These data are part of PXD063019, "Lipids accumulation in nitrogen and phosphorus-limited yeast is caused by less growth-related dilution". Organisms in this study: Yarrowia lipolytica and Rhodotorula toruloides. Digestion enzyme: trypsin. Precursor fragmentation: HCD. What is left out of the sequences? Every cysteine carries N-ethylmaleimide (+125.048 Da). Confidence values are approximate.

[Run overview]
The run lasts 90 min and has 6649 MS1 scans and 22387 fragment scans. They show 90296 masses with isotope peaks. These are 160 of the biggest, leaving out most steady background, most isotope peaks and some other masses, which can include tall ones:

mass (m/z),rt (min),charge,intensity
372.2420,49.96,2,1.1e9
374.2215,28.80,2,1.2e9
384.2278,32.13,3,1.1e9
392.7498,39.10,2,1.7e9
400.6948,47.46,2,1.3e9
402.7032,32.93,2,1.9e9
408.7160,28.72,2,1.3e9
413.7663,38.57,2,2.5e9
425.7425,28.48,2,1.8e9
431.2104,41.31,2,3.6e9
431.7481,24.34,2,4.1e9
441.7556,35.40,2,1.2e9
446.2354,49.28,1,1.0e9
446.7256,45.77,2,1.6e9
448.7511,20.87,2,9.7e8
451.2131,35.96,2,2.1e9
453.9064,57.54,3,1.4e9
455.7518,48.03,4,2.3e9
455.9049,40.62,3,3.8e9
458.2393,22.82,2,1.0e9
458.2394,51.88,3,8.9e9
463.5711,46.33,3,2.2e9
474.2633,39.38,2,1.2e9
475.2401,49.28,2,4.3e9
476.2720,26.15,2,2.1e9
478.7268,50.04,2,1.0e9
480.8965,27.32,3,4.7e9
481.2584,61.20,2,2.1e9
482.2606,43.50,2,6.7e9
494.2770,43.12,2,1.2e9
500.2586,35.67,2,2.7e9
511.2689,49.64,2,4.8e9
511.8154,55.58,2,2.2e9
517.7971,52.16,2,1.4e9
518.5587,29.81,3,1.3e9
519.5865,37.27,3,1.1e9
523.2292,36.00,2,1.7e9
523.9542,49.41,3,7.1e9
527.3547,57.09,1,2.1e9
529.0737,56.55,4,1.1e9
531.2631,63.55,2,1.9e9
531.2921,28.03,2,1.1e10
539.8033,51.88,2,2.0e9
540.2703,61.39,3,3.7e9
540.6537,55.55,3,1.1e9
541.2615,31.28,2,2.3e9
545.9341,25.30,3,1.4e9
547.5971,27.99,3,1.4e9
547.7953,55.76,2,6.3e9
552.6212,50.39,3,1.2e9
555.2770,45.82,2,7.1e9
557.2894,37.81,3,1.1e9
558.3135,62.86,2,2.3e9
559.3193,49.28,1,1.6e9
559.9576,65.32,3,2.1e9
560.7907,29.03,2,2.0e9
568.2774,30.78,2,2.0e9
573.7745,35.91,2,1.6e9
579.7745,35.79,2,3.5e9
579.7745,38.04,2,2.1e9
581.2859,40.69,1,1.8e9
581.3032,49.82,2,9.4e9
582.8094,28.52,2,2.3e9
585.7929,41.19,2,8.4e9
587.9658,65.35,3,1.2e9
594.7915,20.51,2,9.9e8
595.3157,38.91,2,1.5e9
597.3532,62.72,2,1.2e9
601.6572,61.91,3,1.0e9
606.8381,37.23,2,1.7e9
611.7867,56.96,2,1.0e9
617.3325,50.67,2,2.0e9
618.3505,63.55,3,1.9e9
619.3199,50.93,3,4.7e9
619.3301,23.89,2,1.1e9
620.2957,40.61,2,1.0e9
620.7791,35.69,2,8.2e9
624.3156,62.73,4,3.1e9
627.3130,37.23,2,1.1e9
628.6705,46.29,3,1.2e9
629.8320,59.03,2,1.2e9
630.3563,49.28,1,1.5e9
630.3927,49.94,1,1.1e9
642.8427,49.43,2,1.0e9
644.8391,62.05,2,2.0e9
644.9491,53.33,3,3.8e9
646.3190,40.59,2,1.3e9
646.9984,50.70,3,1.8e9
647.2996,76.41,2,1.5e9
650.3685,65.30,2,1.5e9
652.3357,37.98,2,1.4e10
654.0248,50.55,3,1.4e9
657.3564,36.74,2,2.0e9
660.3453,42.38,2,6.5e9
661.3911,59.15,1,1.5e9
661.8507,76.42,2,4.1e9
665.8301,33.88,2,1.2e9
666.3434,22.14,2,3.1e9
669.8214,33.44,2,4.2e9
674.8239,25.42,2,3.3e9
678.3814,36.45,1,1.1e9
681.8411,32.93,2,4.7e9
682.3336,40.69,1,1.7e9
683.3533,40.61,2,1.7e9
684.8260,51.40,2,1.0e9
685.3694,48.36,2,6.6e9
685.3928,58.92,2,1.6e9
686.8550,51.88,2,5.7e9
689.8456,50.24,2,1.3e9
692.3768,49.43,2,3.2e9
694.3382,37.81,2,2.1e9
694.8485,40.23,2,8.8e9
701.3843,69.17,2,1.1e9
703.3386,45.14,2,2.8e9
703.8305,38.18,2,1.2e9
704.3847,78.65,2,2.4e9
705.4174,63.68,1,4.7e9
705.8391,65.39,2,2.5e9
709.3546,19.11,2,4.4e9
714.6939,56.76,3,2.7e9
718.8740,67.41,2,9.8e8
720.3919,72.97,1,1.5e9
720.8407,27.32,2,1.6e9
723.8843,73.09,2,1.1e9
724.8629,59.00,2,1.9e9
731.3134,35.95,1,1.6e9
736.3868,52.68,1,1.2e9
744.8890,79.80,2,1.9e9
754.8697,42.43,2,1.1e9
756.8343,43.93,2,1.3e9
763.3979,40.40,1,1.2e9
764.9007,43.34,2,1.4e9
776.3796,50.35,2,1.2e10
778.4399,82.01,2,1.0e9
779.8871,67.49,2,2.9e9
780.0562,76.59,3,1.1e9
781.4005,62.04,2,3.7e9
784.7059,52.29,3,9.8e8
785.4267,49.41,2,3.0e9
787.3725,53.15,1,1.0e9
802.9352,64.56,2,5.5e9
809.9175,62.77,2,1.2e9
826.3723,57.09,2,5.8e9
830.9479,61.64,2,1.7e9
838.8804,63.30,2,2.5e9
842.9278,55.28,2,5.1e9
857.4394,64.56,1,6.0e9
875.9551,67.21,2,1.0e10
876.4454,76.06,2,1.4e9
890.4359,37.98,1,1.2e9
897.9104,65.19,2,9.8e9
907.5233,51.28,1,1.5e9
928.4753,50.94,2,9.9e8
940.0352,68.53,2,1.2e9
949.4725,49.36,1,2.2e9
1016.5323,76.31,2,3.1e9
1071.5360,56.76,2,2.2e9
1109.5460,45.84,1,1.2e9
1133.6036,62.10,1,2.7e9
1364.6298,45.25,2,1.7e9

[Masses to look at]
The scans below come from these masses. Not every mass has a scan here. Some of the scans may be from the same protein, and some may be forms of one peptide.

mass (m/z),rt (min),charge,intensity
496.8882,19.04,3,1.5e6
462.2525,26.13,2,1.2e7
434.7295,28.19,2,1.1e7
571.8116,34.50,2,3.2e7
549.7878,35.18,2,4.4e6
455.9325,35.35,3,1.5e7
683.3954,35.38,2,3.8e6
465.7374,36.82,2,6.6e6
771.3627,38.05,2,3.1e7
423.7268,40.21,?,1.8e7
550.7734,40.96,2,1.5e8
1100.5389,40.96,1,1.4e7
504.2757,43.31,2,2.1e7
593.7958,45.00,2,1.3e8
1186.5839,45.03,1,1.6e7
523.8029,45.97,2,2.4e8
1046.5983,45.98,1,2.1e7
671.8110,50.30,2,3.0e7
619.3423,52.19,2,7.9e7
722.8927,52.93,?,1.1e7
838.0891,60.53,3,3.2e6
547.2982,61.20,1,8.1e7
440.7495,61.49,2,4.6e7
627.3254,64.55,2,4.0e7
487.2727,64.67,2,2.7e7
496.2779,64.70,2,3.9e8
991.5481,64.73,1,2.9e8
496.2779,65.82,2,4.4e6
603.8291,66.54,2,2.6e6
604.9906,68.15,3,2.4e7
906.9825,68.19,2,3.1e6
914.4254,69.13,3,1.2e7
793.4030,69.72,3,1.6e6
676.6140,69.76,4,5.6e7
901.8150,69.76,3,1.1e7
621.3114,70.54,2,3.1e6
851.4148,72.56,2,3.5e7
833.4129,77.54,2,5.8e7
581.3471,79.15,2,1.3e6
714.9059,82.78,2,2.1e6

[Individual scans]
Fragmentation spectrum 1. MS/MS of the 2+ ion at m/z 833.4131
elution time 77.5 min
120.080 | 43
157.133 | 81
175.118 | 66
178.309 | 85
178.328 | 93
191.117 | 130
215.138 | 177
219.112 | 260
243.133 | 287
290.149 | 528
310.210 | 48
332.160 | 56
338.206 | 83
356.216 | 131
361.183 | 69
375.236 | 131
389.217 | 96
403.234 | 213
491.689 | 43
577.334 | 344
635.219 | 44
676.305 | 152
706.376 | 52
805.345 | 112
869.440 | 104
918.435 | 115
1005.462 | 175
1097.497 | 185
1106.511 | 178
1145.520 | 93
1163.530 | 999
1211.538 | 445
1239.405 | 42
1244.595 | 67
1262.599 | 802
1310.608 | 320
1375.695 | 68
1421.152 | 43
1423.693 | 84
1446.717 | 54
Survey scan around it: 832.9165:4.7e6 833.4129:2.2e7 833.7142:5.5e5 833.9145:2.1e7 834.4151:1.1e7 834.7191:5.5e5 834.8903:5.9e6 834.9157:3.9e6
Proposed sequence: ELIVNCYEPSFVK
How sure: very strong, 99%
Other contenders: none
Source protein: RHTO0S02e08504g1_1 (RHTO0S_02e08504g, A0A061AIH2)
Assigned peaks:
ion	m/z
y5	577.334
y6	706.376
y7	869.440
y8	1097.497
y9	1211.538
y10	1310.608
y11	1423.693
b2	243.133
b3	356.216
y3-H2O	375.236
b3-H2O	338.206
a2	215.138
internal PSF	332.160
F immonium	120.080
Likely also present: AFAIVGTSIEWEGER/2 at m/z 832.92, with y1 175.118, b2 219.112, b3 290.149, y3 361.183, b4 403.234, y5 676.305, y6 805.345, y7 918.435, y8 1005.462, y9 1106.511, y10 1163.530, y11 1262.599, y13 1446.717

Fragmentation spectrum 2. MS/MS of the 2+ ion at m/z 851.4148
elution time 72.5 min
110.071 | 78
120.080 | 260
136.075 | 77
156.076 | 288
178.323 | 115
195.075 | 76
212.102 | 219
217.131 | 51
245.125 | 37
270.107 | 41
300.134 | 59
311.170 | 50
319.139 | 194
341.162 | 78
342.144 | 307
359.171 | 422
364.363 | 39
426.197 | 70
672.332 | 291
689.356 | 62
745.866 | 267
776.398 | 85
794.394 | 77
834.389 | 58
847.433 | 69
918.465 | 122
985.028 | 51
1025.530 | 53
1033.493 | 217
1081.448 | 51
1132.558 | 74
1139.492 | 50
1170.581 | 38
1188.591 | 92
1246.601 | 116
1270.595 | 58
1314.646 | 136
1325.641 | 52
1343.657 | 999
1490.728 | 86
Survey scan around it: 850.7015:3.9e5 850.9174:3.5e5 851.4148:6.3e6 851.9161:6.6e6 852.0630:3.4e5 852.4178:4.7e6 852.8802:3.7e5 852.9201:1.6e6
Proposed sequence: NPFPNVDAASGSLLYH
How sure: very strong, 99%
Other contenders: none
Source protein: Citrate synthase (FGENESH: predicted gene_15.241, A0A0K3CN89)
Assigned peaks:
ion	m/z
y1	156.076
y2	319.139
y6	689.356
y7	776.398
y8	847.433
y9	918.465
y10	1033.493
y11	1132.558
y12	1246.601
y13	1343.657
y13++	672.332
y14	1490.728
y14++	745.866
y15++	794.394
b2	212.102
b3	359.171
b13	1270.595
y13-H2O	1325.641
b2-NH3	195.075
b3-H2O	341.162
b3-NH3	342.144
internal PNV	311.170
internal PNVD	426.197
H immonium	110.071
F immonium	120.080
Y immonium	136.075

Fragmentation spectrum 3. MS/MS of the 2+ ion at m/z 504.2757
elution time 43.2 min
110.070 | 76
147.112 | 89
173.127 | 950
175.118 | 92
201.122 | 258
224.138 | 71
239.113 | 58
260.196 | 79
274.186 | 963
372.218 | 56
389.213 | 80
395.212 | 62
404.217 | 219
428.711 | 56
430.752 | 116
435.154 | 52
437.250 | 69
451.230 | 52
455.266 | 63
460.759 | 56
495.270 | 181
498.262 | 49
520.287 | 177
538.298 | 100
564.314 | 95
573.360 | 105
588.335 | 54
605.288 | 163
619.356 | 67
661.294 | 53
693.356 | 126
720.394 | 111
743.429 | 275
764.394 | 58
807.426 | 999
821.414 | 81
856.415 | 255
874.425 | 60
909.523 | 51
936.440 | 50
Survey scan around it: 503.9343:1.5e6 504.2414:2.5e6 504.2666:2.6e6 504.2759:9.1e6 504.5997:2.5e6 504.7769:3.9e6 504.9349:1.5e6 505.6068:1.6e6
Proposed sequence: SLSM[Oxidation]EAILK
How sure: very strong, 99%
Other contenders: none
Source protein: Citrate synthase (FGENESH: predicted gene_15.241, A0A0K3CN89)
Assigned peaks:
ion	m/z
y1	147.112
y2	260.196
y5	573.360
y6	720.394
y7	807.426
y7++	404.217
y8++	460.759
b2	201.122
y7-CH4SO	743.429
y7-CH4SO++	372.218
y7-H2O++	395.212
a2	173.127
parent-H2O++	495.270
internal SM[Oxidation]EA	435.154

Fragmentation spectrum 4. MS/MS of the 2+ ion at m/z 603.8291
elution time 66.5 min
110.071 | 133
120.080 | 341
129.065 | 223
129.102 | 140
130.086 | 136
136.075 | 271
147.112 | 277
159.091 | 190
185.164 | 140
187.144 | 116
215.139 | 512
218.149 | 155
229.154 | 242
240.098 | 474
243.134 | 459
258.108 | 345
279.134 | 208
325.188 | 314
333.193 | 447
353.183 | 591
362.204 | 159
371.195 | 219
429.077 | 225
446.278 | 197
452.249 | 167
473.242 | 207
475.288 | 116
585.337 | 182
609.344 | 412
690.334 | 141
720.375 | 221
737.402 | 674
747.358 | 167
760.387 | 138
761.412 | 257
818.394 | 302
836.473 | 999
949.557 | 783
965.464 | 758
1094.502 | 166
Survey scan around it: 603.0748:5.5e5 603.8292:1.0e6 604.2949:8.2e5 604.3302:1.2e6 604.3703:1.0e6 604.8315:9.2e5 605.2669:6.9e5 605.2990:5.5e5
Proposed sequence: EQIVQYIWK
How sure: very strong, 99%
Other contenders: none
Source protein: Citrate synthase (FGENESH: predicted gene_15.241, A0A0K3CN89)
Assigned peaks:
ion	m/z
y1	147.112
y2	333.193
y3	446.278
y4	609.344
y5	737.402
y6	836.473
y7	949.557
y7++	475.288
b2	258.108
b3	371.195
y1-H2O	129.102
y1-NH3	130.086
y5-NH3	720.375
b2-H2O	240.098
b3-H2O	353.183
b4-H2O	452.249
Y immonium	136.075
W immonium	159.091

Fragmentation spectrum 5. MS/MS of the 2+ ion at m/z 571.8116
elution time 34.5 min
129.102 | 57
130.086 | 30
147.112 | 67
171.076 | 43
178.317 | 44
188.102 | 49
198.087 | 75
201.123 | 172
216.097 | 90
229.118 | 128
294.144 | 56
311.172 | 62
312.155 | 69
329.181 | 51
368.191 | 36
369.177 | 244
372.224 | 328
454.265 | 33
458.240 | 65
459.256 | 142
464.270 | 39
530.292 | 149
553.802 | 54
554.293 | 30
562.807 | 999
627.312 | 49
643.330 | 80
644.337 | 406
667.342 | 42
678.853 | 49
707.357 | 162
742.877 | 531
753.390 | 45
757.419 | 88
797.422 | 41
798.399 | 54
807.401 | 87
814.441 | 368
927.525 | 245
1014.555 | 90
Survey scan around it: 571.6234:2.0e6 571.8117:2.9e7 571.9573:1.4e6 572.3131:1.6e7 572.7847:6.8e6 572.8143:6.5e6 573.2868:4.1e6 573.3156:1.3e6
Proposed sequence: QSLGLNASPGAK
How sure: very strong, 99%
Other contenders: none
Source protein: Chloride channel protein (FGENESH: predicted gene_6.310, A0A0K3CG23)
Assigned peaks:
ion	m/z
y1	147.112
y4	372.224
y5	459.256
y6	530.292
y7	644.337
y8	757.419
y9	814.441
y10	927.525
y10++	464.270
y11	1014.555
b2	216.097
b3	329.181
y1-H2O	129.102
y1-NH3	130.086
y2-NH3	201.123
y7-NH3	627.312
y9-NH3	797.422
b2-H2O	198.087
b3-H2O	311.172
b3-NH3	312.155
b4-H2O	368.191
b4-NH3	369.177
b7-NH3	667.342
b8-H2O	753.390
a2	188.102
parent-H2O++	562.807

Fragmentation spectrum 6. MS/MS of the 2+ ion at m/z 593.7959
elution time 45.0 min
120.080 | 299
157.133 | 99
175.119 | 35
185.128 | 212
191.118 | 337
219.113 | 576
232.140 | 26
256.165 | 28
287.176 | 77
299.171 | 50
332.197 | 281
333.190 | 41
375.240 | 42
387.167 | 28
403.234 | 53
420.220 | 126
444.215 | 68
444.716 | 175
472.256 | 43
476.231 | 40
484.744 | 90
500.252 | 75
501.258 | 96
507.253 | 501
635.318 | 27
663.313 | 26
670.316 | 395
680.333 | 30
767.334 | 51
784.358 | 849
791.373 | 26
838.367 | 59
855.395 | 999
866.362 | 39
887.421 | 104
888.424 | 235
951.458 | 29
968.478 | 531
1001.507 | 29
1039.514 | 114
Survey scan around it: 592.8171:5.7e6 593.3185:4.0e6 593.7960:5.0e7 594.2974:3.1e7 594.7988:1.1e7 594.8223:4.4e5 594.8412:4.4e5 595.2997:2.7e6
Proposed sequence: FALANYSSTGR
How sure: very strong, 99%
Other contenders: none
Source protein: Valine--tRNA ligase, mitochondrial (AAT19DRAFT_16528, A0A2T0A3L0)
Assigned peaks:
ion	m/z
y1	175.119
y2	232.140
y3	333.190
y4	420.220
y5	507.253
y6	670.316
y7	784.358
y8	855.395
y9	968.478
y9++	484.744
y10	1039.514
b2	219.113
b3	332.197
b4	403.234
y7-NH3	767.334
y8-NH3	838.367
y9-NH3	951.458
y9-NH3++	476.231
b5-NH3	500.252
b6-NH3	663.313
a2	191.118
a4	375.240
internal AL-CO	157.133
internal AL	185.128
internal ALA	256.165
internal LAN	299.171
F immonium	120.080

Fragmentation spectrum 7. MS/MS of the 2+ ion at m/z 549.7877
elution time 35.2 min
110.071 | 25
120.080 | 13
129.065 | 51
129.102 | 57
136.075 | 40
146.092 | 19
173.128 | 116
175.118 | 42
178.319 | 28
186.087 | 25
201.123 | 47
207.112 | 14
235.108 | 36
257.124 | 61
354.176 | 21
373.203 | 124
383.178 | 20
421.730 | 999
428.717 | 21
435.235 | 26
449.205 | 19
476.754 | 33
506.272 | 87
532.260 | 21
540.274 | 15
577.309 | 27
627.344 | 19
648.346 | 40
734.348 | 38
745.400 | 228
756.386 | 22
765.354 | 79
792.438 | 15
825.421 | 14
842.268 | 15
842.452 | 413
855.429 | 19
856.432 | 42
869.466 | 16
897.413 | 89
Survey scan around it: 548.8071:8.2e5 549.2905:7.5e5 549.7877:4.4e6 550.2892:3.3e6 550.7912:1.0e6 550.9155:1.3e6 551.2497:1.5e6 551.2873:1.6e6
Proposed sequence: AGQPPAAPSFR
How sure: very strong, 99%
Other contenders: none
Source protein: Adenylate cyclase (FGENESH: predicted gene_3.471, A0A0K3C8T6)
Assigned peaks:
ion	m/z
y1	175.118
y4	506.272
y5	577.309
y6	648.346
y7	745.400
y7++	373.203
y8	842.452
y8++	421.730
b2	129.065
b3	257.124
b4	354.176
y8-NH3	825.421
y9-H2O++	476.754
internal GQ	186.087
internal SF-CO	207.112
internal SF	235.108
F immonium	120.080

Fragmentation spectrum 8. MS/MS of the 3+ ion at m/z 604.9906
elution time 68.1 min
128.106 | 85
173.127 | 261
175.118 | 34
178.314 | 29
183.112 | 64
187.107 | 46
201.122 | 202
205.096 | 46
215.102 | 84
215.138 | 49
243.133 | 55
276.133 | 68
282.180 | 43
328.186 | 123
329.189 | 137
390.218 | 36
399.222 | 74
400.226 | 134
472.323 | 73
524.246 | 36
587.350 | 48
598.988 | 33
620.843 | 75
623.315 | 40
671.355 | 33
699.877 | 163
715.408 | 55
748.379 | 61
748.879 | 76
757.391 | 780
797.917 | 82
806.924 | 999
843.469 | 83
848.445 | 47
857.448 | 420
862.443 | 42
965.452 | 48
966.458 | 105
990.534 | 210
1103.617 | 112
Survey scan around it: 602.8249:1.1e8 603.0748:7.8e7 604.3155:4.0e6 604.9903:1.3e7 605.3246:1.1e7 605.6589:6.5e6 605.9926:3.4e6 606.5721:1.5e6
Proposed sequence: VTVDGTHLFQQDAILR
How sure: very strong, 99%
Other contenders: none
Source protein: glutathione transferase (RHTO0S_39e00254g, A0A061BRY4)
Assigned peaks:
ion	m/z
y1	175.118
y4	472.323
y5	587.350
y6	715.408
y7	843.469
y8	990.534
y9	1103.617
y10++	620.843
y12++	699.877
y13++	757.391
y14++	806.924
y15++	857.448
b2	201.122
y13-H2O++	748.379
y13-NH3++	748.879
y14-H2O++	797.917
y15-H2O++	848.445
b2-H2O	183.112
b3-H2O	282.180
a2	173.127
parent-H2O+++	598.988
internal VD-CO	187.107
internal VD	215.102
internal FQ	276.133

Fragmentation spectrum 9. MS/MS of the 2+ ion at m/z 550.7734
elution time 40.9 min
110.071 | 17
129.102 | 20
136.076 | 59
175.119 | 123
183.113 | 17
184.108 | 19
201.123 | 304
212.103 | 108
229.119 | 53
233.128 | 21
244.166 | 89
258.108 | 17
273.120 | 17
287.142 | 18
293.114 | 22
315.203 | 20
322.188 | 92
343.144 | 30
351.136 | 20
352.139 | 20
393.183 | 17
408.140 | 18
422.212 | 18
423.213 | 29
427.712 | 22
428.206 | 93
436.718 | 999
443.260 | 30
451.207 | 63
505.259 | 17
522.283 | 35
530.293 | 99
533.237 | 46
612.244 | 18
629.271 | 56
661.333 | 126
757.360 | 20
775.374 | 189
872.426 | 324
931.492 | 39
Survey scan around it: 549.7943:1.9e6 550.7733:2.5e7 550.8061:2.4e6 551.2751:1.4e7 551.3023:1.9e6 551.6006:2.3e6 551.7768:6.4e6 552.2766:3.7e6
Proposed sequence: DLPNMSGAAPK
How sure: very strong, 99%
Other contenders: none
Source protein: Ubiquitin-conjugating enzyme E2 6 (RHTO0S_01e01618g, A0A061ADB0)
Assigned peaks:
ion	m/z
y2	244.166
y3	315.203
y5	443.260
y6	530.293
y7	661.333
y8	775.374
y9	872.426
y9++	436.718
b2	229.119
y1-H2O	129.102
y8-H2O	757.360
y9-H2O++	427.712
y9-NH3++	428.206
a2	201.123
internal PN-CO	184.108
internal PN	212.103
internal PNM	343.144

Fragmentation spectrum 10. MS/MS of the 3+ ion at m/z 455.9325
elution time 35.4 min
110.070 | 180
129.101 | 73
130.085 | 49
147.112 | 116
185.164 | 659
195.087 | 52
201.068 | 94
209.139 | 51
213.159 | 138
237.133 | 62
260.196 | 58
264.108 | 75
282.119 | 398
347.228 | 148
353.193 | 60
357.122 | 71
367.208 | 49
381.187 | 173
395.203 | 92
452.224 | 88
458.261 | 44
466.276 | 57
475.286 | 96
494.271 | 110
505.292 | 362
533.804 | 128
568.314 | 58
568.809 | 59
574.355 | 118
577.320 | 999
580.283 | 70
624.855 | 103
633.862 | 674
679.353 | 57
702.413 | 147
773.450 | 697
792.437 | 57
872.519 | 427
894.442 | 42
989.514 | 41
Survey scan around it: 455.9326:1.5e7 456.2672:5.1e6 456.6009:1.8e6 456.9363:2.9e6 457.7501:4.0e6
Proposed sequence: VLSGHVAQVQSLK
How sure: very strong, 99%
Other contenders: none
Source protein: Sulfur metabolite repression control protein (Rt10032_c04g1761, A0A511KE92)
Assigned peaks:
ion	m/z
y1	147.112
y2	260.196
y3	347.228
y4	475.286
y5	574.355
y6	702.413
y7	773.450
y8	872.519
y9++	505.292
y10++	533.804
y11++	577.320
y12++	633.862
b2	213.159
b5	494.271
b8	792.437
y1-H2O	129.101
y1-NH3	130.085
y4-NH3	458.261
y11-H2O++	568.314
y11-NH3++	568.809
y12-H2O++	624.855
a2	185.164
a5	466.276
internal GH	195.087
internal HV-CO	209.139
internal HV	237.133
internal SGH-H2O	264.108
internal SGH	282.119
internal SGHV	381.187
internal LSGH	395.203
H immonium	110.070

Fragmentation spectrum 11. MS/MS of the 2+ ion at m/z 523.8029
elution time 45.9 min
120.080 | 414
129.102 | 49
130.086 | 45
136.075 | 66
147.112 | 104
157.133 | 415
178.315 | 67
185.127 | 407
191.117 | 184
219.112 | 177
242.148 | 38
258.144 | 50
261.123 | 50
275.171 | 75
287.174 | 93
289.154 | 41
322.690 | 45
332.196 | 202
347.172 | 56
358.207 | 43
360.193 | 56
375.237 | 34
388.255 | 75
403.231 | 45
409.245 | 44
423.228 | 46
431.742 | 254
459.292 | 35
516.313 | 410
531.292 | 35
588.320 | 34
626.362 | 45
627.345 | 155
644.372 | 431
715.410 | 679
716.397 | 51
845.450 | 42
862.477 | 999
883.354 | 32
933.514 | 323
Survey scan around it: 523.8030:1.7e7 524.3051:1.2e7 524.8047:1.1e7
Proposed sequence: LAFAQGALQK
How sure: very strong, 99%
Other contenders: none
Source protein: Valine--tRNA ligase, mitochondrial (AAT19DRAFT_16528, A0A2T0A3L0)
Assigned peaks:
ion	m/z
y1	147.112
y2	275.171
y3	388.255
y4	459.292
y5	516.313
y6	644.372
y6++	322.690
y7	715.410
y7++	358.207
y8	862.477
y8++	431.742
y9	933.514
b2	185.127
b3	332.196
b4	403.231
b5	531.292
y1-H2O	129.102
y1-NH3	130.086
y2-NH3	258.144
y6-NH3	627.345
y8-NH3	845.450
y8-NH3++	423.228
a2	157.133
a4	375.237
internal AF-CO	191.117
internal AF	219.112
internal LQ	242.148
internal FAQ	347.172
F immonium	120.080

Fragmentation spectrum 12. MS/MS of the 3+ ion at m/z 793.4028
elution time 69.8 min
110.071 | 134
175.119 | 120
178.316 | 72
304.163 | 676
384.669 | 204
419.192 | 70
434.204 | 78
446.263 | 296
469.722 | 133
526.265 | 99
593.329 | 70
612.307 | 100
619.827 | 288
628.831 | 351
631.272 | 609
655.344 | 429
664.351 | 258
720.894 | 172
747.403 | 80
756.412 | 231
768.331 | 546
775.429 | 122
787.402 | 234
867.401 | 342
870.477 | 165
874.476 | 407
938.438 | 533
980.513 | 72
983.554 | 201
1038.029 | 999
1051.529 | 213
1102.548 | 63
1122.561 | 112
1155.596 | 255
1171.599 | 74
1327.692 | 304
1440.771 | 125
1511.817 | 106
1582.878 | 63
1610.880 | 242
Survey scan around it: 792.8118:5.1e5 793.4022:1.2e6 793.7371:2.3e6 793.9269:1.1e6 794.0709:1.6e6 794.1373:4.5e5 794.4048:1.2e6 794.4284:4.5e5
Proposed sequence: ATTRPETLLGDTAIAVHPDDER
How sure: very strong, 99%
Other contenders: none
Source protein: Valine--tRNA ligase, mitochondrial (AAT19DRAFT_16528, A0A2T0A3L0)
Assigned peaks:
ion	m/z
y1	175.119
y2	304.163
y3	419.192
y5	631.272
y6	768.331
y6++	384.669
y7	867.401
y7++	434.204
y8	938.438
y8++	469.722
y9	1051.529
y9++	526.265
y10	1122.561
y11++	612.307
b8	870.477
b9	983.554
b11	1155.596
b12++	628.831
b13	1327.692
b13++	664.351
b14	1440.771
b14++	720.894
b15	1511.817
b15++	756.412
b16	1610.880
b17++	874.476
b19++	980.513
b20++	1038.029
b21++	1102.548
b12-H2O++	619.827
b13-H2O++	655.344
b15-H2O++	747.403
a16	1582.878
parent-H2O+++	787.402
H immonium	110.071

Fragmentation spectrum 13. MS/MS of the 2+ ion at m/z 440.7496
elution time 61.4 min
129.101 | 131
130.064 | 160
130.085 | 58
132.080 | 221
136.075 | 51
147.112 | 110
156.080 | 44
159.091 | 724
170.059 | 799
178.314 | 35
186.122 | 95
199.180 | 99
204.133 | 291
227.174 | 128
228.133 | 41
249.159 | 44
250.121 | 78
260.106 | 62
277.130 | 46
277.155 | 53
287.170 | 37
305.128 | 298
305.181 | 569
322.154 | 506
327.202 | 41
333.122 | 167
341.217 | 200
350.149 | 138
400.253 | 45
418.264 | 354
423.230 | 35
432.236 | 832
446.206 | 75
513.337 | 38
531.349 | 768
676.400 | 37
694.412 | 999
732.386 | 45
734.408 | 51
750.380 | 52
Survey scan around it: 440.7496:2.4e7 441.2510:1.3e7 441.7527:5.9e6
Proposed sequence: WYLLTGK
How sure: very strong, 99%
Other contenders: none
Source protein: Citrate synthase (FGENESH: predicted gene_15.241, A0A0K3CN89)
Assigned peaks:
ion	m/z
y1	147.112
y2	204.133
y3	305.181
y4	418.264
y5	531.349
y6	694.412
b2	350.149
y1-H2O	129.101
y1-NH3	130.085
y2-H2O	186.122
y3-H2O	287.170
y4-H2O	400.253
y5-H2O	513.337
y6-H2O	676.400
a2	322.154
parent-NH3++	432.236
internal LL-CO	199.180
internal LL	227.174
internal YL-CO	249.159
internal YL	277.155
Y immonium	136.075
W immonium	159.091

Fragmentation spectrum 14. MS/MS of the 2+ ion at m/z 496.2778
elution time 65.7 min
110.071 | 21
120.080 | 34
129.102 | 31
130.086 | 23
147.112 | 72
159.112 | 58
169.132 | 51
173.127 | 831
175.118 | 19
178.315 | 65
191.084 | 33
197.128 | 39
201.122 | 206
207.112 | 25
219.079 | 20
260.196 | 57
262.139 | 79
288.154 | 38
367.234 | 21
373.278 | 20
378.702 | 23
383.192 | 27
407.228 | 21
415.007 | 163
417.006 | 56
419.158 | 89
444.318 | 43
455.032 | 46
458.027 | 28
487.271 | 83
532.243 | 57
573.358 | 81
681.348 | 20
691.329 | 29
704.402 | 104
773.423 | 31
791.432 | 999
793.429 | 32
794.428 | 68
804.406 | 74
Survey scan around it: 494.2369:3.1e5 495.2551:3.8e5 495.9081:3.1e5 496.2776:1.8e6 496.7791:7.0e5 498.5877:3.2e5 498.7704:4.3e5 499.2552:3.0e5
Relative to scan 3, this peptide measures about 16.00 Da lighter. Recurring here: scan 3's b2, y1, y2 and y5. Shifted by that mass: scan 3's y6 to 704.402, y7 to 791.432.
Proposed sequence: SLSMEAILK
How sure: very strong, 99%
Other contenders: none
Source protein: Citrate synthase (FGENESH: predicted gene_15.241, A0A0K3CN89)
Assigned peaks:
ion	m/z
y1	147.112
y2	260.196
y3	373.278
y4	444.318
y5	573.358
y6	704.402
y7	791.432
b2	201.122
b3	288.154
y1-H2O	129.102
y1-NH3	130.086
y7-H2O	773.423
a2	173.127
parent-H2O++	487.271
internal SM-CO	191.084
internal SM	219.079
internal SMEA	419.158

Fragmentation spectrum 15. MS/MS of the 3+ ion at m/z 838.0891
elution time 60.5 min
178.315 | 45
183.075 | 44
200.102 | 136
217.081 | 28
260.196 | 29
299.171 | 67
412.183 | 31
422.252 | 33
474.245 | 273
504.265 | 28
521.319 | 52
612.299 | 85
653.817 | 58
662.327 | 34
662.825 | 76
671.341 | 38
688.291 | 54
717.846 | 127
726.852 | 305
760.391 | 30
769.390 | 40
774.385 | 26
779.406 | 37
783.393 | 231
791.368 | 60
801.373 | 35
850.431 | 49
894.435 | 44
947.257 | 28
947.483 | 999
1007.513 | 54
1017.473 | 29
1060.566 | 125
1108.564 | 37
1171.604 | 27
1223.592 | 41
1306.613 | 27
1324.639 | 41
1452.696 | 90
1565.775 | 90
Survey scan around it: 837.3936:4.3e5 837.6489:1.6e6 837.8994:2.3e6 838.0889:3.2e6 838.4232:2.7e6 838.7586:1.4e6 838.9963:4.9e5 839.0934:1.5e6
Proposed sequence: GKHVVEEDLTDTQLPGEQFELK
How sure: weak, 50%
Other contenders: GKHVVEEDLTDTQIPGEQFELK [weak, 50%]
Source protein: RHTO0S02e08504g1_1 (RHTO0S_02e08504g, A0A061AIH2)
Assigned peaks (best match):
ion	m/z
y2	260.196
y7	850.431
y8	947.483
y8++	474.245
y9	1060.566
b4	422.252
b5	521.319
b7	779.406
b8	894.435
b9	1007.513
b9++	504.265
b10	1108.564
b11	1223.592
b11++	612.299
b12	1324.639
b12++	662.825
b13	1452.696
b13++	726.852
b14	1565.775
b14++	783.393
y10-NH3	1171.604
b12-H2O++	653.817
b13-H2O++	717.846
b14-H2O++	774.385
internal TD	217.081
internal PGEQ	412.183
internal PGEQFE	688.291

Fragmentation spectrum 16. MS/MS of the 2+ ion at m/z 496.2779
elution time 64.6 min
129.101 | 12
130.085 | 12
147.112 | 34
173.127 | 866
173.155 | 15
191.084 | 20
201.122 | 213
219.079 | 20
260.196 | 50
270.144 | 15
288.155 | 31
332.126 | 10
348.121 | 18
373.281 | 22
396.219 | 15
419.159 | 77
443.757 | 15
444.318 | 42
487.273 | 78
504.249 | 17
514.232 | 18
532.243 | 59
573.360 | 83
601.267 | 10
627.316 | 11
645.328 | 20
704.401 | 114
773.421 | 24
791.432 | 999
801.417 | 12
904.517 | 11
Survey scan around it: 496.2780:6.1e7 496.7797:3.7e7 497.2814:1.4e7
The same precursor as scan 14. Recurring here: that scan's b3, y1, y2, y3, y4, y5, y6 and y7.
Proposed sequence: SLSMEAILK
How sure: very strong, 99%
Other contenders: none
Source protein: Citrate synthase (FGENESH: predicted gene_15.241, A0A0K3CN89)
Assigned peaks:
ion	m/z
y1	147.112
y2	260.196
y3	373.281
y4	444.318
y5	573.360
y6	704.401
y7	791.432
y7++	396.219
y8	904.517
b2	201.122
b3	288.155
y1-H2O	129.101
y1-NH3	130.085
y7-H2O	773.421
y8-H2O++	443.757
b3-H2O	270.144
b6-H2O	601.267
a2	173.127
parent-H2O++	487.273
internal SM-CO	191.084
internal SM	219.079
internal MEA	332.126
internal SME	348.121
internal SMEA	419.159

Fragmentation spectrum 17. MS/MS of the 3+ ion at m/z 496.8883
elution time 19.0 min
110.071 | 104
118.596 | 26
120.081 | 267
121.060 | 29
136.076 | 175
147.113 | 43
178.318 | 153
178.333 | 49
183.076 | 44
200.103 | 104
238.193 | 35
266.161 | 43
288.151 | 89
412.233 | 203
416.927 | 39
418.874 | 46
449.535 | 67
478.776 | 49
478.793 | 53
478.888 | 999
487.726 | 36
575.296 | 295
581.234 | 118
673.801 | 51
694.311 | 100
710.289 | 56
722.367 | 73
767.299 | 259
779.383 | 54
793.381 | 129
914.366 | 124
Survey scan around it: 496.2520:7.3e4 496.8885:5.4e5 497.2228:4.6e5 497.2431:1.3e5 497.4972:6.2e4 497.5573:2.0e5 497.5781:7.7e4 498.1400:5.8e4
Proposed sequence: AAHGEDEGFYGAHK
How sure: very strong, 98%
Other contenders: none
Source protein: Adenylate cyclase (FGENESH: predicted gene_3.471, A0A0K3C8T6)
Assigned peaks:
ion	m/z
y1	147.113
y4	412.233
y5	575.296
y5++	288.151
y6	722.367
y7	779.383
y12++	673.801
y12+++	449.535
b6	581.234
b8	767.299
b9	914.366
y2-H2O	266.161
H immonium	110.071
F immonium	120.081
Y immonium	136.076

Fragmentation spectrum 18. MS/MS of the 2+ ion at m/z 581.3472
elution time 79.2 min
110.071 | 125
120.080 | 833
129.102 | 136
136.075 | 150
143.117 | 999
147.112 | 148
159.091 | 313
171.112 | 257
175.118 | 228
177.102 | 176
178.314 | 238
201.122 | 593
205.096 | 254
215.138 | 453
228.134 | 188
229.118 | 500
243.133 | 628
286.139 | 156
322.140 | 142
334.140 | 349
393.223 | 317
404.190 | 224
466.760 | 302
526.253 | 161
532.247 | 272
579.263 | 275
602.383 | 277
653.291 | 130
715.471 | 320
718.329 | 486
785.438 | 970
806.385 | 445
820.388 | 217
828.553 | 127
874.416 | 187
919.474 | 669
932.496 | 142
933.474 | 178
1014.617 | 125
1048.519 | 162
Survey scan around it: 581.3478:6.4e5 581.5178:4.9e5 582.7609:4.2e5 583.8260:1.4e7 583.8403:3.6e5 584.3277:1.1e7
Proposed sequence: FGELIGLVSVK
How sure: very strong, 99%
Other contenders: none
Source protein: Chloride channel protein (FGENESH: predicted gene_6.310, A0A0K3CG23)
Assigned peaks:
ion	m/z
y1	147.112
y6	602.383
y7	715.471
y8	828.553
y10	1014.617
b2	205.096
b3	334.140
y1-H2O	129.102
a2	177.102
F immonium	120.080

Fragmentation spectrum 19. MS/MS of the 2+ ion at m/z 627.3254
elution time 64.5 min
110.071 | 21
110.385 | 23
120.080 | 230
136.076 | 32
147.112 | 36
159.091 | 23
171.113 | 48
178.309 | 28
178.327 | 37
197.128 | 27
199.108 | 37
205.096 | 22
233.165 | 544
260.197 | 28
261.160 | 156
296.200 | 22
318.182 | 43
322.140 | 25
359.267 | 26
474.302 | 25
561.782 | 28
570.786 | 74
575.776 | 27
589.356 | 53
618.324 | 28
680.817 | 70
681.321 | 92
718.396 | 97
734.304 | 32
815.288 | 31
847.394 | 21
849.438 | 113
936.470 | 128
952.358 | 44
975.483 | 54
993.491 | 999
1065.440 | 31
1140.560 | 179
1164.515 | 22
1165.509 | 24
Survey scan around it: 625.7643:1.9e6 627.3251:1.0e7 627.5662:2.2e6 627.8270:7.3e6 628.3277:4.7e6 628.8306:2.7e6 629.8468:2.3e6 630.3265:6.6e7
Proposed sequence: LFGSMETEVLK
How sure: very strong, 99%
Other contenders: none
Source protein: Adenylate cyclase (FGENESH: predicted gene_3.471, A0A0K3C8T6)
Assigned peaks:
ion	m/z
y1	147.112
y2	260.197
y3	359.267
y5	589.356
y6	718.396
y7	849.438
y8	936.470
y9	993.491
y10	1140.560
y10++	570.786
b2	261.160
b3	318.182
y9-H2O	975.483
y10-H2O++	561.782
a2	233.165
parent-H2O++	618.324
internal FG	205.096
F immonium	120.080

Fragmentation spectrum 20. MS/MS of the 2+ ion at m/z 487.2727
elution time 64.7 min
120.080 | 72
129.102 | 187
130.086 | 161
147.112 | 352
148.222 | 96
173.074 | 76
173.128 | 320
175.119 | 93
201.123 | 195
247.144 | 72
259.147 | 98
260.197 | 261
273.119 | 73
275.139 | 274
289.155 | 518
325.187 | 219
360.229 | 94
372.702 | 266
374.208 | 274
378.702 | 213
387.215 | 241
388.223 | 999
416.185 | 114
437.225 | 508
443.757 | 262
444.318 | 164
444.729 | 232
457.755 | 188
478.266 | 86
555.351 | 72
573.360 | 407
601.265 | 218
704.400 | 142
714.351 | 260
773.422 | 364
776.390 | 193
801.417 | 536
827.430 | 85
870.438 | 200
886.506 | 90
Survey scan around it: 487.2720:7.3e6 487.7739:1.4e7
Compared with scan 14, this peptide measures about 18.01 Da lighter. Recurring here: that scan's b2, y1, y2, y4, y5 and y6. Shifted by that mass: that scan's y7 to 773.422.
Proposed sequence: SLS[Dehydrated]MEAILK
How sure: strong, 90%
Other contenders: none
Source protein: Citrate synthase (FGENESH: predicted gene_15.241, A0A0K3CN89)
Assigned peaks:
ion	m/z
y1	147.112
y2	260.197
y4	444.318
y5	573.360
y6	704.400
y7	773.422
y7++	387.215
y8	886.506
y8++	443.757
b2	201.123
b6	601.265
b7	714.351
b8	827.430
y1-H2O	129.102
y1-NH3	130.086
y5-H2O	555.351
y7-NH3++	378.702
a2	173.128
parent-H2O++	478.266

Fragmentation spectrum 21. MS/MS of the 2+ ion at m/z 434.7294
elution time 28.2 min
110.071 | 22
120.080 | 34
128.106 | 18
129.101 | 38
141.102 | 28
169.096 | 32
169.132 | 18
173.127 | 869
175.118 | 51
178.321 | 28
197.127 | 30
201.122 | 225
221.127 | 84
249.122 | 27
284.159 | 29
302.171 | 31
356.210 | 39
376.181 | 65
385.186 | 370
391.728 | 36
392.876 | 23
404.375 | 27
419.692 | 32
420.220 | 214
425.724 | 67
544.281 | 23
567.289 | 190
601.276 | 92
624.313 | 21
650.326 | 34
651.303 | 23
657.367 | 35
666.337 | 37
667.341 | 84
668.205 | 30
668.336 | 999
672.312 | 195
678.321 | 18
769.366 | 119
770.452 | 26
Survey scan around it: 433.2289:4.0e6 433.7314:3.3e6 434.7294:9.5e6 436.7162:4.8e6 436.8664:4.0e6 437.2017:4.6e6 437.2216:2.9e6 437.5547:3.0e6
Proposed sequence: TVTFGTSR
How sure: strong, 95%
Other contenders: none
Source protein: Citrate synthase (FGENESH: predicted gene_15.241, A0A0K3CN89)
Assigned peaks:
ion	m/z
y1	175.118
y4	420.220
y5	567.289
y6	668.336
b2	201.122
b3	302.171
y6-H2O	650.326
y6-NH3	651.303
b3-H2O	284.159
a2	173.127
parent-H2O++	425.724
internal TF-CO	221.127
internal TF	249.122
F immonium	120.080

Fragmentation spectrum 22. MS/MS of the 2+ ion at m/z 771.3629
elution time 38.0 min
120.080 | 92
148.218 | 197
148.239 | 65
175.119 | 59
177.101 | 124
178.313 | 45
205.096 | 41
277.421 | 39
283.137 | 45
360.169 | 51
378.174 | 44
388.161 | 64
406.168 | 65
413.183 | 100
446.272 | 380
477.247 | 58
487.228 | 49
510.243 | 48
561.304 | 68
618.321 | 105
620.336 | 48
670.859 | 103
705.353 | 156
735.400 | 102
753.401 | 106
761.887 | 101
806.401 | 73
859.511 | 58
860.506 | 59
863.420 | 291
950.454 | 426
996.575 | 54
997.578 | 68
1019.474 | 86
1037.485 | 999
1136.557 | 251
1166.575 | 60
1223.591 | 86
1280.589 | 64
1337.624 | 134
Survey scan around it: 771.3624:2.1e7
Proposed sequence: GFGGSVSSGTSGN[Deamidated]GLTR
How sure: very strong, 99%
Other contenders: none
Source protein: Adenylate cyclase (FGENESH: predicted gene_3.471, A0A0K3C8T6)
Assigned peaks:
ion	m/z
y1	175.119
y4	446.272
y5	561.304
y6	618.321
y7	705.353
y8	806.401
y9	863.420
y10	950.454
y11	1037.485
y12	1136.557
y13	1223.591
y15	1337.624
b2	205.096
b5	406.168
y11-H2O	1019.474
y11-H2O++	510.243
b5-H2O	388.161
b6-H2O	487.228
a2	177.101
a5	378.174
F immonium	120.080

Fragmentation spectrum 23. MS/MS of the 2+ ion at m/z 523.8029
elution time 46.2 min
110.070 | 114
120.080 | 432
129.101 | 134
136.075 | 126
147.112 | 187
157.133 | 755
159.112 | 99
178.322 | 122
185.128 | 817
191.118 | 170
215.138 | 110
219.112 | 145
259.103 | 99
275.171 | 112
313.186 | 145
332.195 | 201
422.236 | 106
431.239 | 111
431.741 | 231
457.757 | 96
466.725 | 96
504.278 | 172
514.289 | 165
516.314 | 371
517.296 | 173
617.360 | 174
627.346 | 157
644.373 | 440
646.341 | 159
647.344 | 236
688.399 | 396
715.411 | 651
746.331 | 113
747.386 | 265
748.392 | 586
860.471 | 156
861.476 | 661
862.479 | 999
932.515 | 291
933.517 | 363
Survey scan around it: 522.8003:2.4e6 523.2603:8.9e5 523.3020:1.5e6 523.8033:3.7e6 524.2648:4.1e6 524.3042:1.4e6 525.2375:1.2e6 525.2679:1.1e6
Same precursor as scan 11 and at about the same time. Recurring here: that scan's y1, y2, y5, y6, y7, y8, y8++ and y9.
Proposed sequence: LAFAQGALQK
How sure: very strong, 99%
Other contenders: none
Source protein: Valine--tRNA ligase, mitochondrial (AAT19DRAFT_16528, A0A2T0A3L0)
Assigned peaks:
ion	m/z
y1	147.112
y2	275.171
y5	516.314
y6	644.373
y7	715.411
y8	862.479
y8++	431.741
y9	933.517
b2	185.128
b3	332.195
y1-H2O	129.101
y6-NH3	627.346
a2	157.133
internal AF-CO	191.118
internal AF	219.112
internal ALQ	313.186
F immonium	120.080

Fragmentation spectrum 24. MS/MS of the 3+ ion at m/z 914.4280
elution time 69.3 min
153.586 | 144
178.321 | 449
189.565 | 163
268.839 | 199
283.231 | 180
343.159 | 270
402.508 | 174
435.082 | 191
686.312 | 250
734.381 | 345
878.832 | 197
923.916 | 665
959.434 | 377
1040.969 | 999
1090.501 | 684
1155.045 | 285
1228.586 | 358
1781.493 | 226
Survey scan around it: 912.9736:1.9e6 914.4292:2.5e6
Proposed sequence: NGLFEVYAPDEEELERDPQAQYK with an M+1 precursor
How sure: moderate, 80%
Other contenders: N[Deamidated]GLFEVYAPDEEELERDPQAQYK [very weak, 5%]
Source protein: Chloride channel protein (FGENESH: predicted gene_6.310, A0A0K3CG23)
Assigned peaks (best match):
ion	m/z
y6	734.381
y15++	923.916
y16++	959.434
y17++	1040.969
y18++	1090.501
y19++	1155.045
y20++	1228.586

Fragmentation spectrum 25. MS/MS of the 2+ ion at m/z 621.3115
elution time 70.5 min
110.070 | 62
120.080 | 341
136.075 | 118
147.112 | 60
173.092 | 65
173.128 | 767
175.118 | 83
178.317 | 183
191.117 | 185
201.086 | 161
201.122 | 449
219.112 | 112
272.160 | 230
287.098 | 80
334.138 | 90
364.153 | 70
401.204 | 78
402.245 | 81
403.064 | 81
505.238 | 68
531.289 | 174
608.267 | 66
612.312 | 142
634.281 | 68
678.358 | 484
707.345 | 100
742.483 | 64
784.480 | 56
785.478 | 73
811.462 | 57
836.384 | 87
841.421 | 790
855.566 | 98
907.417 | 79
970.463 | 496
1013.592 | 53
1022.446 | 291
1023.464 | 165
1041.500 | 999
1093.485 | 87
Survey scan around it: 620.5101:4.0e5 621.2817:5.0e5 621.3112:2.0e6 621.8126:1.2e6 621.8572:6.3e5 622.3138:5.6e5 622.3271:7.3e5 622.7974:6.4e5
Proposed sequence: SLAEYFENIR
How sure: very strong, 99%
Other contenders: none
Source protein: BY PROTMAP: gi|472584223|gb|EMS21829.1| DUF221 domain containing membrane protein [Rhodosporidium toruloides NP11] gi|647394451|emb|CDR35681.1| RHTO0S01e04764g1_1 [Rhodosporidium toruloides] (FGENESH: predicted gene_10.148, A0A0K3CLY2)
Assigned peaks:
ion	m/z
y1	175.118
y3	402.245
y4	531.289
y5	678.358
y6	841.421
y7	970.463
y8	1041.500
b2	201.122
b3	272.160
b4	401.204
a2	173.128
parent-H2O++	612.312
internal AE-CO	173.092
internal AE	201.086
internal AEY	364.153
F immonium	120.080
Y immonium	136.075

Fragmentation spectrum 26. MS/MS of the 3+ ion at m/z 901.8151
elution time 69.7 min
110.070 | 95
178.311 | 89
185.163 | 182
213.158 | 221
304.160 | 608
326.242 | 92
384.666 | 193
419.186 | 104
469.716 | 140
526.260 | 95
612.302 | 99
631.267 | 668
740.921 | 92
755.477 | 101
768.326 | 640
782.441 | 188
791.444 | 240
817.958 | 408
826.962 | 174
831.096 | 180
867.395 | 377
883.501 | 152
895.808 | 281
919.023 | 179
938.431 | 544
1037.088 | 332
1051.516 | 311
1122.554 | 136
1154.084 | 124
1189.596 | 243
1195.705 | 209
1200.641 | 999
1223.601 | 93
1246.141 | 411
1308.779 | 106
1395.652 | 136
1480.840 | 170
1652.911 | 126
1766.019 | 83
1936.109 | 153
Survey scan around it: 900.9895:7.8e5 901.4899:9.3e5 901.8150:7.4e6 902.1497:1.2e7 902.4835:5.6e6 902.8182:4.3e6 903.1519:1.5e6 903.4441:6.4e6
Relative to scan 12, the neutral mass is about 325.24 Da heavier. Shared peaks include that scan's y6++, y7, y8, y8++, y9, y9++, y10 and y11++. Moved by the same mass, divided by the ion's charge: that scan's b8 to 1195.705 (b11 here), b9 to 1308.779 (b12 here), b11 to 1480.840 (b14 here), b12++ to 791.444 (b15++ here), b13 to 1652.911 (b16 here).
Proposed sequence: IVIATTRPETLLGDTAIAVHPDDER
How sure: very strong, 99%
Other contenders: none
Source protein: Valine--tRNA ligase, mitochondrial (AAT19DRAFT_16528, A0A2T0A3L0)
Assigned peaks:
ion	m/z
y2	304.160
y3	419.186
y5	631.267
y6	768.326
y6++	384.666
y7	867.395
y8	938.431
y8++	469.716
y9	1051.516
y9++	526.260
y10	1122.554
y11	1223.601
y11++	612.302
y13	1395.652
y21++	1154.084
y22++	1189.596
y23++	1246.141
y23+++	831.096
b2	213.158
b3	326.242
b7	755.477
b11	1195.705
b12	1308.779
b14	1480.840
b14++	740.921
b15++	791.444
b16	1652.911
b16++	826.962
b17	1766.019
b17++	883.501
b18++	919.023
b19	1936.109
b20++	1037.088
b23++	1200.641
b15-H2O++	782.441
b16-H2O++	817.958
a2	185.163
parent-H2O+++	895.808
H immonium	110.070

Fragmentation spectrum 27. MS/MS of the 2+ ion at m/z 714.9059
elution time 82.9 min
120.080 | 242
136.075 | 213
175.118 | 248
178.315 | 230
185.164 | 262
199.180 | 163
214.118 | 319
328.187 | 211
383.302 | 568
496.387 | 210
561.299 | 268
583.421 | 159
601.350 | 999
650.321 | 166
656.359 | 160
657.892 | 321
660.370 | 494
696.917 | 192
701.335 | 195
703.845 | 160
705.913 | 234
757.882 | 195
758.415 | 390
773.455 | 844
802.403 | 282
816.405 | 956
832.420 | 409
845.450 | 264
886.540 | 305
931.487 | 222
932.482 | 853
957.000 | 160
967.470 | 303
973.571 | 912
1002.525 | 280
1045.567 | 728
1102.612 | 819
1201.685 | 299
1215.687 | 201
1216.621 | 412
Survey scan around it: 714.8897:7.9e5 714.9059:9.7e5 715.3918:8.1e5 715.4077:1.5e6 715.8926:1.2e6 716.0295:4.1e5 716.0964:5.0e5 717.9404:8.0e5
Proposed sequence: AAALESLIVDSALR
How sure: very strong, 99%
Other contenders: none
Source protein: Glycosyltransferase family 4 protein (FGENESH: predicted gene_1.557, A0A0K3CC14)
Assigned peaks:
ion	m/z
y1	175.118
y5	561.299
y6	660.370
y7	773.455
y8	886.540
y9	973.571
y10	1102.612
y11	1215.687
b3	214.118
b7	656.359
parent-H2O++	705.913
internal IVD	328.187

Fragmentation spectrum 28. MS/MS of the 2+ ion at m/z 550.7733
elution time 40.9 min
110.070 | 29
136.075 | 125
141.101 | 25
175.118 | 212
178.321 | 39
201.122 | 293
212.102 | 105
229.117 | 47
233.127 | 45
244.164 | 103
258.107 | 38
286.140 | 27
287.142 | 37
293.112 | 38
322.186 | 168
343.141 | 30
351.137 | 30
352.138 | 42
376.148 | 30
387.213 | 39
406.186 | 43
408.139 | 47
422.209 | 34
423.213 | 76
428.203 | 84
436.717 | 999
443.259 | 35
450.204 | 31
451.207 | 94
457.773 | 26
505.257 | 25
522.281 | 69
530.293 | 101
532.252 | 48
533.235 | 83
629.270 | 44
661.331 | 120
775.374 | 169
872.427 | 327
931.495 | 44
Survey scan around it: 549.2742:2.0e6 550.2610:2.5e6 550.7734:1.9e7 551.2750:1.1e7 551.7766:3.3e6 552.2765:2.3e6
Same precursor as scan 9 and at about the same time. Recurring here: that scan's b2, y2, y5, y6, y7, y8, y9 and y9++.
Proposed sequence: DLPNMSGAAPK
How sure: very strong, 99%
Other contenders: none
Source protein: Ubiquitin-conjugating enzyme E2 6 (RHTO0S_01e01618g, A0A061ADB0)
Assigned peaks:
ion	m/z
y2	244.164
y5	443.259
y6	530.293
y7	661.331
y8	775.374
y9	872.427
y9++	436.717
b2	229.117
y9-NH3++	428.203
a2	201.122
internal PN	212.102
internal PNM	343.141

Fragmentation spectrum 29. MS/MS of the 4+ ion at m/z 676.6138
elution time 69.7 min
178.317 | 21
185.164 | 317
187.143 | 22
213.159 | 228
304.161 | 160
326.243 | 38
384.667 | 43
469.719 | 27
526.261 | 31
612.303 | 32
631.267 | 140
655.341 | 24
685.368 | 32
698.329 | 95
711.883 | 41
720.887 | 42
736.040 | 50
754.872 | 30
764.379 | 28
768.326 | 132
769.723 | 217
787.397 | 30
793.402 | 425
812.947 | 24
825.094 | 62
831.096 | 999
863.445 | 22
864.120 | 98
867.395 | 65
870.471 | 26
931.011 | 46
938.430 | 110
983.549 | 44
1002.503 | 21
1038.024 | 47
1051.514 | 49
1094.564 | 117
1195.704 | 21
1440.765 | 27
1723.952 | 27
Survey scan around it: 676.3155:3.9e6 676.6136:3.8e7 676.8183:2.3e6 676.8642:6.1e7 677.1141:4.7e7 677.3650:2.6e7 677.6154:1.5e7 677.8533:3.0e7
Same neutral mass as scan 26, in a different charge state and at about the same time. The peaks in common include scan 26's y6++, y7, y8, y8++, y9, y9++, y11++ and y23+++.
Proposed sequence: IVIATTRPETLLGDTAIAVHPDDER
How sure: very strong, 99%
Other contenders: none
Source protein: Valine--tRNA ligase, mitochondrial (AAT19DRAFT_16528, A0A2T0A3L0)
Assigned peaks:
ion	m/z
y2	304.161
y5	631.267
y6	768.326
y6++	384.667
y7	867.395
y8	938.430
y8++	469.719
y9	1051.514
y9++	526.261
y11++	612.303
y13++	698.329
y14++	754.872
y20+++	736.040
y21+++	769.723
y22+++	793.402
y23+++	831.096
y24+++	864.120
b2	213.159
b3	326.243
b11	1195.704
a2	185.164

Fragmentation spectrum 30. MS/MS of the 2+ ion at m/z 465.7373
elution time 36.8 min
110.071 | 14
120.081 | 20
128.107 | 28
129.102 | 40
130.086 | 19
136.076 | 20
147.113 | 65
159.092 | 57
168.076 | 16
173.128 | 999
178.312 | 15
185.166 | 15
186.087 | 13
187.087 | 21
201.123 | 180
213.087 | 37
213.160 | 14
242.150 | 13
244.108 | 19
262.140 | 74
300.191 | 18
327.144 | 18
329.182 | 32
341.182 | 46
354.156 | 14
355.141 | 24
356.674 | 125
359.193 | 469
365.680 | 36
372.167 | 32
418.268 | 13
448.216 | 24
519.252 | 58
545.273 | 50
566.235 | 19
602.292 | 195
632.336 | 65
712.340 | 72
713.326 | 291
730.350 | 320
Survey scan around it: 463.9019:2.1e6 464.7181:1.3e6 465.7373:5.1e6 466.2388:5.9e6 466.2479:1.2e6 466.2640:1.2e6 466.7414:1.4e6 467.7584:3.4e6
Proposed sequence: SIQGWPDK
How sure: very strong, 99%
Other contenders: none
Source protein: Valine--tRNA ligase, mitochondrial (AAT19DRAFT_16528, A0A2T0A3L0)
Assigned peaks:
ion	m/z
y1	147.113
y2	262.140
y3	359.193
y4	545.273
y5	602.292
y6	730.350
y6++	365.680
b2	201.123
b3	329.182
y1-H2O	129.102
y1-NH3	130.086
y3-H2O	341.182
y6-H2O	712.340
y6-NH3	713.326
y6-H2O++	356.674
a2	173.128
internal QG	186.087
internal PD	213.087
internal IQ	242.150
internal GW	244.108
internal QGW	372.167
W immonium	159.092

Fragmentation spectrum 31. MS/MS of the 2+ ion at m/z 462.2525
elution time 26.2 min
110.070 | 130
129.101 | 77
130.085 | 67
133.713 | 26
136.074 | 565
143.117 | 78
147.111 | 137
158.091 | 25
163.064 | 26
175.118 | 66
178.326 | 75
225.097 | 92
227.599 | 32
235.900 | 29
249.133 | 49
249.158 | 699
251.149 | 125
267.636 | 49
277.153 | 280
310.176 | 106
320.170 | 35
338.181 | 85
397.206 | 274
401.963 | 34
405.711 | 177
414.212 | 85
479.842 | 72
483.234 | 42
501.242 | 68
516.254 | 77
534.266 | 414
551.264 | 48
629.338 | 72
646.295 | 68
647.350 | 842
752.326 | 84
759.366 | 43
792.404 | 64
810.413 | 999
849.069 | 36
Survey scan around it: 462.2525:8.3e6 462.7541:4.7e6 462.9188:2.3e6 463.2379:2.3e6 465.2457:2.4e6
Proposed sequence: IYLHSYK
How sure: very strong, 99%
Other contenders: none
Source protein: Citrate synthase (FGENESH: predicted gene_15.241, A0A0K3CN89)
Assigned peaks:
ion	m/z
y1	147.111
y2	310.176
y3	397.206
y4	534.266
y4++	267.636
y5	647.350
y6	810.413
y6++	405.711
b2	277.153
y1-H2O	129.101
y1-NH3	130.085
y4-H2O	516.254
y5-H2O	629.338
y6-H2O	792.404
a2	249.158
internal HS	225.097
internal LH	251.149
internal LHS-H2O	320.170
internal LHS	338.181
internal YLH	414.212
internal YLHS	501.242
H immonium	110.070
Y immonium	136.074

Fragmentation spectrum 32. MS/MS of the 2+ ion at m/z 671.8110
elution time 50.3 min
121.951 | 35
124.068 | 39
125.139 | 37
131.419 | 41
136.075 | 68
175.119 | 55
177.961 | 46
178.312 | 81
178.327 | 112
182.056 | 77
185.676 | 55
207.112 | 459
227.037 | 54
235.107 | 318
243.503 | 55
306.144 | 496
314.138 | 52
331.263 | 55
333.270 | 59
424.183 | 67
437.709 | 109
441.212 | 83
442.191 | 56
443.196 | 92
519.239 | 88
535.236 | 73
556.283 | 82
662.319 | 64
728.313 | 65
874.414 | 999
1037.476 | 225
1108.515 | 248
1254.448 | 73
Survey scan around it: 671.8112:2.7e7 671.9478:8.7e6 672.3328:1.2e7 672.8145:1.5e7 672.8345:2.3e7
Proposed sequence: SFAYPLEGSDEK
How sure: strong, 85%
Other contenders: none
Source protein: Valine--tRNA ligase, mitochondrial (AAT19DRAFT_16528, A0A2T0A3L0)
Assigned peaks:
ion	m/z
y5	535.236
y8	874.414
y8++	437.709
y9	1037.476
y9++	519.239
y10	1108.515
b2	235.107
b3	306.144
a2	207.112
Y immonium	136.075

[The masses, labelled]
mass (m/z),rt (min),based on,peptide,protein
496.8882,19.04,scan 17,AAHGEDEGFYGAHK,Adenylate cyclase (A0A0K3C8T6)
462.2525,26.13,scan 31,IYLHSYK,Citrate synthase (A0A0K3CN89)
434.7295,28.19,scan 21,TVTFGTSR,Citrate synthase (A0A0K3CN89)
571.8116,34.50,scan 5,QSLGLNASPGAK,Chloride channel protein (A0A0K3CG23)
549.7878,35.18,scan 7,AGQPPAAPSFR,Adenylate cyclase (A0A0K3C8T6)
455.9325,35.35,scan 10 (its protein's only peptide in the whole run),VLSGHVAQVQSLK,Sulfur metabolite repression control protein (A0A511KE92) (rests on one peptide)
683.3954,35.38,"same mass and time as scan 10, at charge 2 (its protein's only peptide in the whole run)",VLSGHVAQVQSLK,Sulfur metabolite repression control protein (A0A511KE92) (rests on one peptide)
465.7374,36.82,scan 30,SIQGWPDK,"Valine--tRNA ligase, mitochondrial (A0A2T0A3L0)"
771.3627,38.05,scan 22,GFGGSVSSGTSGN[Deamidated]GLTR,Adenylate cyclase (A0A0K3C8T6)
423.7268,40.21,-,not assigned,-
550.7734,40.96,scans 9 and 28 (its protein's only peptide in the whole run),DLPNMSGAAPK,Ubiquitin-conjugating enzyme E2 6 (A0A061ADB0) (rests on one peptide)
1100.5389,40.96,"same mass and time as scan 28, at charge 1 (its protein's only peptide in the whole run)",DLPNMSGAAPK,Ubiquitin-conjugating enzyme E2 6 (A0A061ADB0) (rests on one peptide)
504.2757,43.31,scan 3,SLSM[Oxidation]EAILK,Citrate synthase (A0A0K3CN89)
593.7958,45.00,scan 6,FALANYSSTGR,"Valine--tRNA ligase, mitochondrial (A0A2T0A3L0)"
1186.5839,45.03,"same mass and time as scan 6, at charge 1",FALANYSSTGR,"Valine--tRNA ligase, mitochondrial (A0A2T0A3L0)"
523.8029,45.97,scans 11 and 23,LAFAQGALQK,"Valine--tRNA ligase, mitochondrial (A0A2T0A3L0)"
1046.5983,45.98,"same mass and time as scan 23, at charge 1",LAFAQGALQK,"Valine--tRNA ligase, mitochondrial (A0A2T0A3L0)"
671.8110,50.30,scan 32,SFAYPLEGSDEK,"Valine--tRNA ligase, mitochondrial (A0A2T0A3L0)"
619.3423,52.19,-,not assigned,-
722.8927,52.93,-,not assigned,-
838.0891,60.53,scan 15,GKHVVEEDLTDTQLPGEQFELK (I or L uncertain),RHTO0S02e08504g1_1 (A0A061AIH2)
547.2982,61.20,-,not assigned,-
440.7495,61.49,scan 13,WYLLTGK,Citrate synthase (A0A0K3CN89)
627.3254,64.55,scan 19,LFGSMETEVLK,Adenylate cyclase (A0A0K3C8T6)
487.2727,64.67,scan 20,SLS[Dehydrated]MEAILK,Citrate synthase (A0A0K3CN89)
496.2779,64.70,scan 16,SLSMEAILK,Citrate synthase (A0A0K3CN89)
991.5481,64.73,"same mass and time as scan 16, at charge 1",SLSMEAILK,Citrate synthase (A0A0K3CN89)
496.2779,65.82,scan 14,SLSMEAILK,Citrate synthase (A0A0K3CN89)
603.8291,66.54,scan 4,EQIVQYIWK,Citrate synthase (A0A0K3CN89)
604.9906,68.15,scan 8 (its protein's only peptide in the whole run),VTVDGTHLFQQDAILR,glutathione transferase (A0A061BRY4) (rests on one peptide)
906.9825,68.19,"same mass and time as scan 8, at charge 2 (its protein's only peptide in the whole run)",VTVDGTHLFQQDAILR,glutathione transferase (A0A061BRY4) (rests on one peptide)
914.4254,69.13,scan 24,NGLFEVYAPDEEELERDPQAQYK with an M+1 precursor (uncertain),Chloride channel protein (A0A0K3CG23)
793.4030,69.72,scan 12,ATTRPETLLGDTAIAVHPDDER,"Valine--tRNA ligase, mitochondrial (A0A2T0A3L0)"
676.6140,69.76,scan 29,IVIATTRPETLLGDTAIAVHPDDER,"Valine--tRNA ligase, mitochondrial (A0A2T0A3L0)"
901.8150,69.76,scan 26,IVIATTRPETLLGDTAIAVHPDDER,"Valine--tRNA ligase, mitochondrial (A0A2T0A3L0)"
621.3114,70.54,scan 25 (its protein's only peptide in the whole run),SLAEYFENIR,BY PROTMAP: gi|472584223|gb|EMS21829.1| DUF221 domain containing membrane protein [Rhodosporidium toruloides NP11] gi|647394451|emb|CDR35681.1| RHTO0S01e04764g1_1 [Rhodosporidium toruloides] (A0A0K3CLY2) (rests on one peptide)
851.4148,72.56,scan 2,NPFPNVDAASGSLLYH,Citrate synthase (A0A0K3CN89)
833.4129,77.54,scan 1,ELIVNCYEPSFVK,RHTO0S02e08504g1_1 (A0A061AIH2)
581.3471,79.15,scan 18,FGELIGLVSVK,Chloride channel protein (A0A0K3CG23)
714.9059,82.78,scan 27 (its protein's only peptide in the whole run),AAALESLIVDSALR,Glycosyltransferase family 4 protein (A0A0K3CC14) (rests on one peptide)

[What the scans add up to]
- Scans 1 and 15: 2 peptides of RHTO0S02e08504g1_1 (RHTO0S_02e08504g, A0A061AIH2). These scans cover residues 87-108 and 167-179 of its 289 residues.
- Scans 2, 3, 4, 13, 14, 16, 20, 21 and 31: 6 peptides of Citrate synthase (FGENESH: predicted gene_15.241, A0A0K3CN89). These scans cover residues 112-118, 207-213, 319-327, 391-406, 416-423 and 446-454 of its 457 residues.
- Scans 5, 18 and 24: 3 peptides of Chloride channel protein (FGENESH: predicted gene_6.310, A0A0K3CG23). These scans cover residues 281-292, 708-730 and 1539-1549 of its 1632 residues.
- Scans 6, 11, 12, 23, 26, 29, 30 and 32: 6 peptides of Valine--tRNA ligase, mitochondrial (AAT19DRAFT_16528, A0A2T0A3L0). These scans cover residues 385-421, 662-669, 787-797 and 1072-1081 of its 1129 residues.
- Scans 7, 17, 19 and 22: 4 peptides of Adenylate cyclase (FGENESH: predicted gene_3.471, A0A0K3C8T6). These scans cover residues 245-261, 467-477, 1525-1538 and 1997-2007 of its 2009 residues.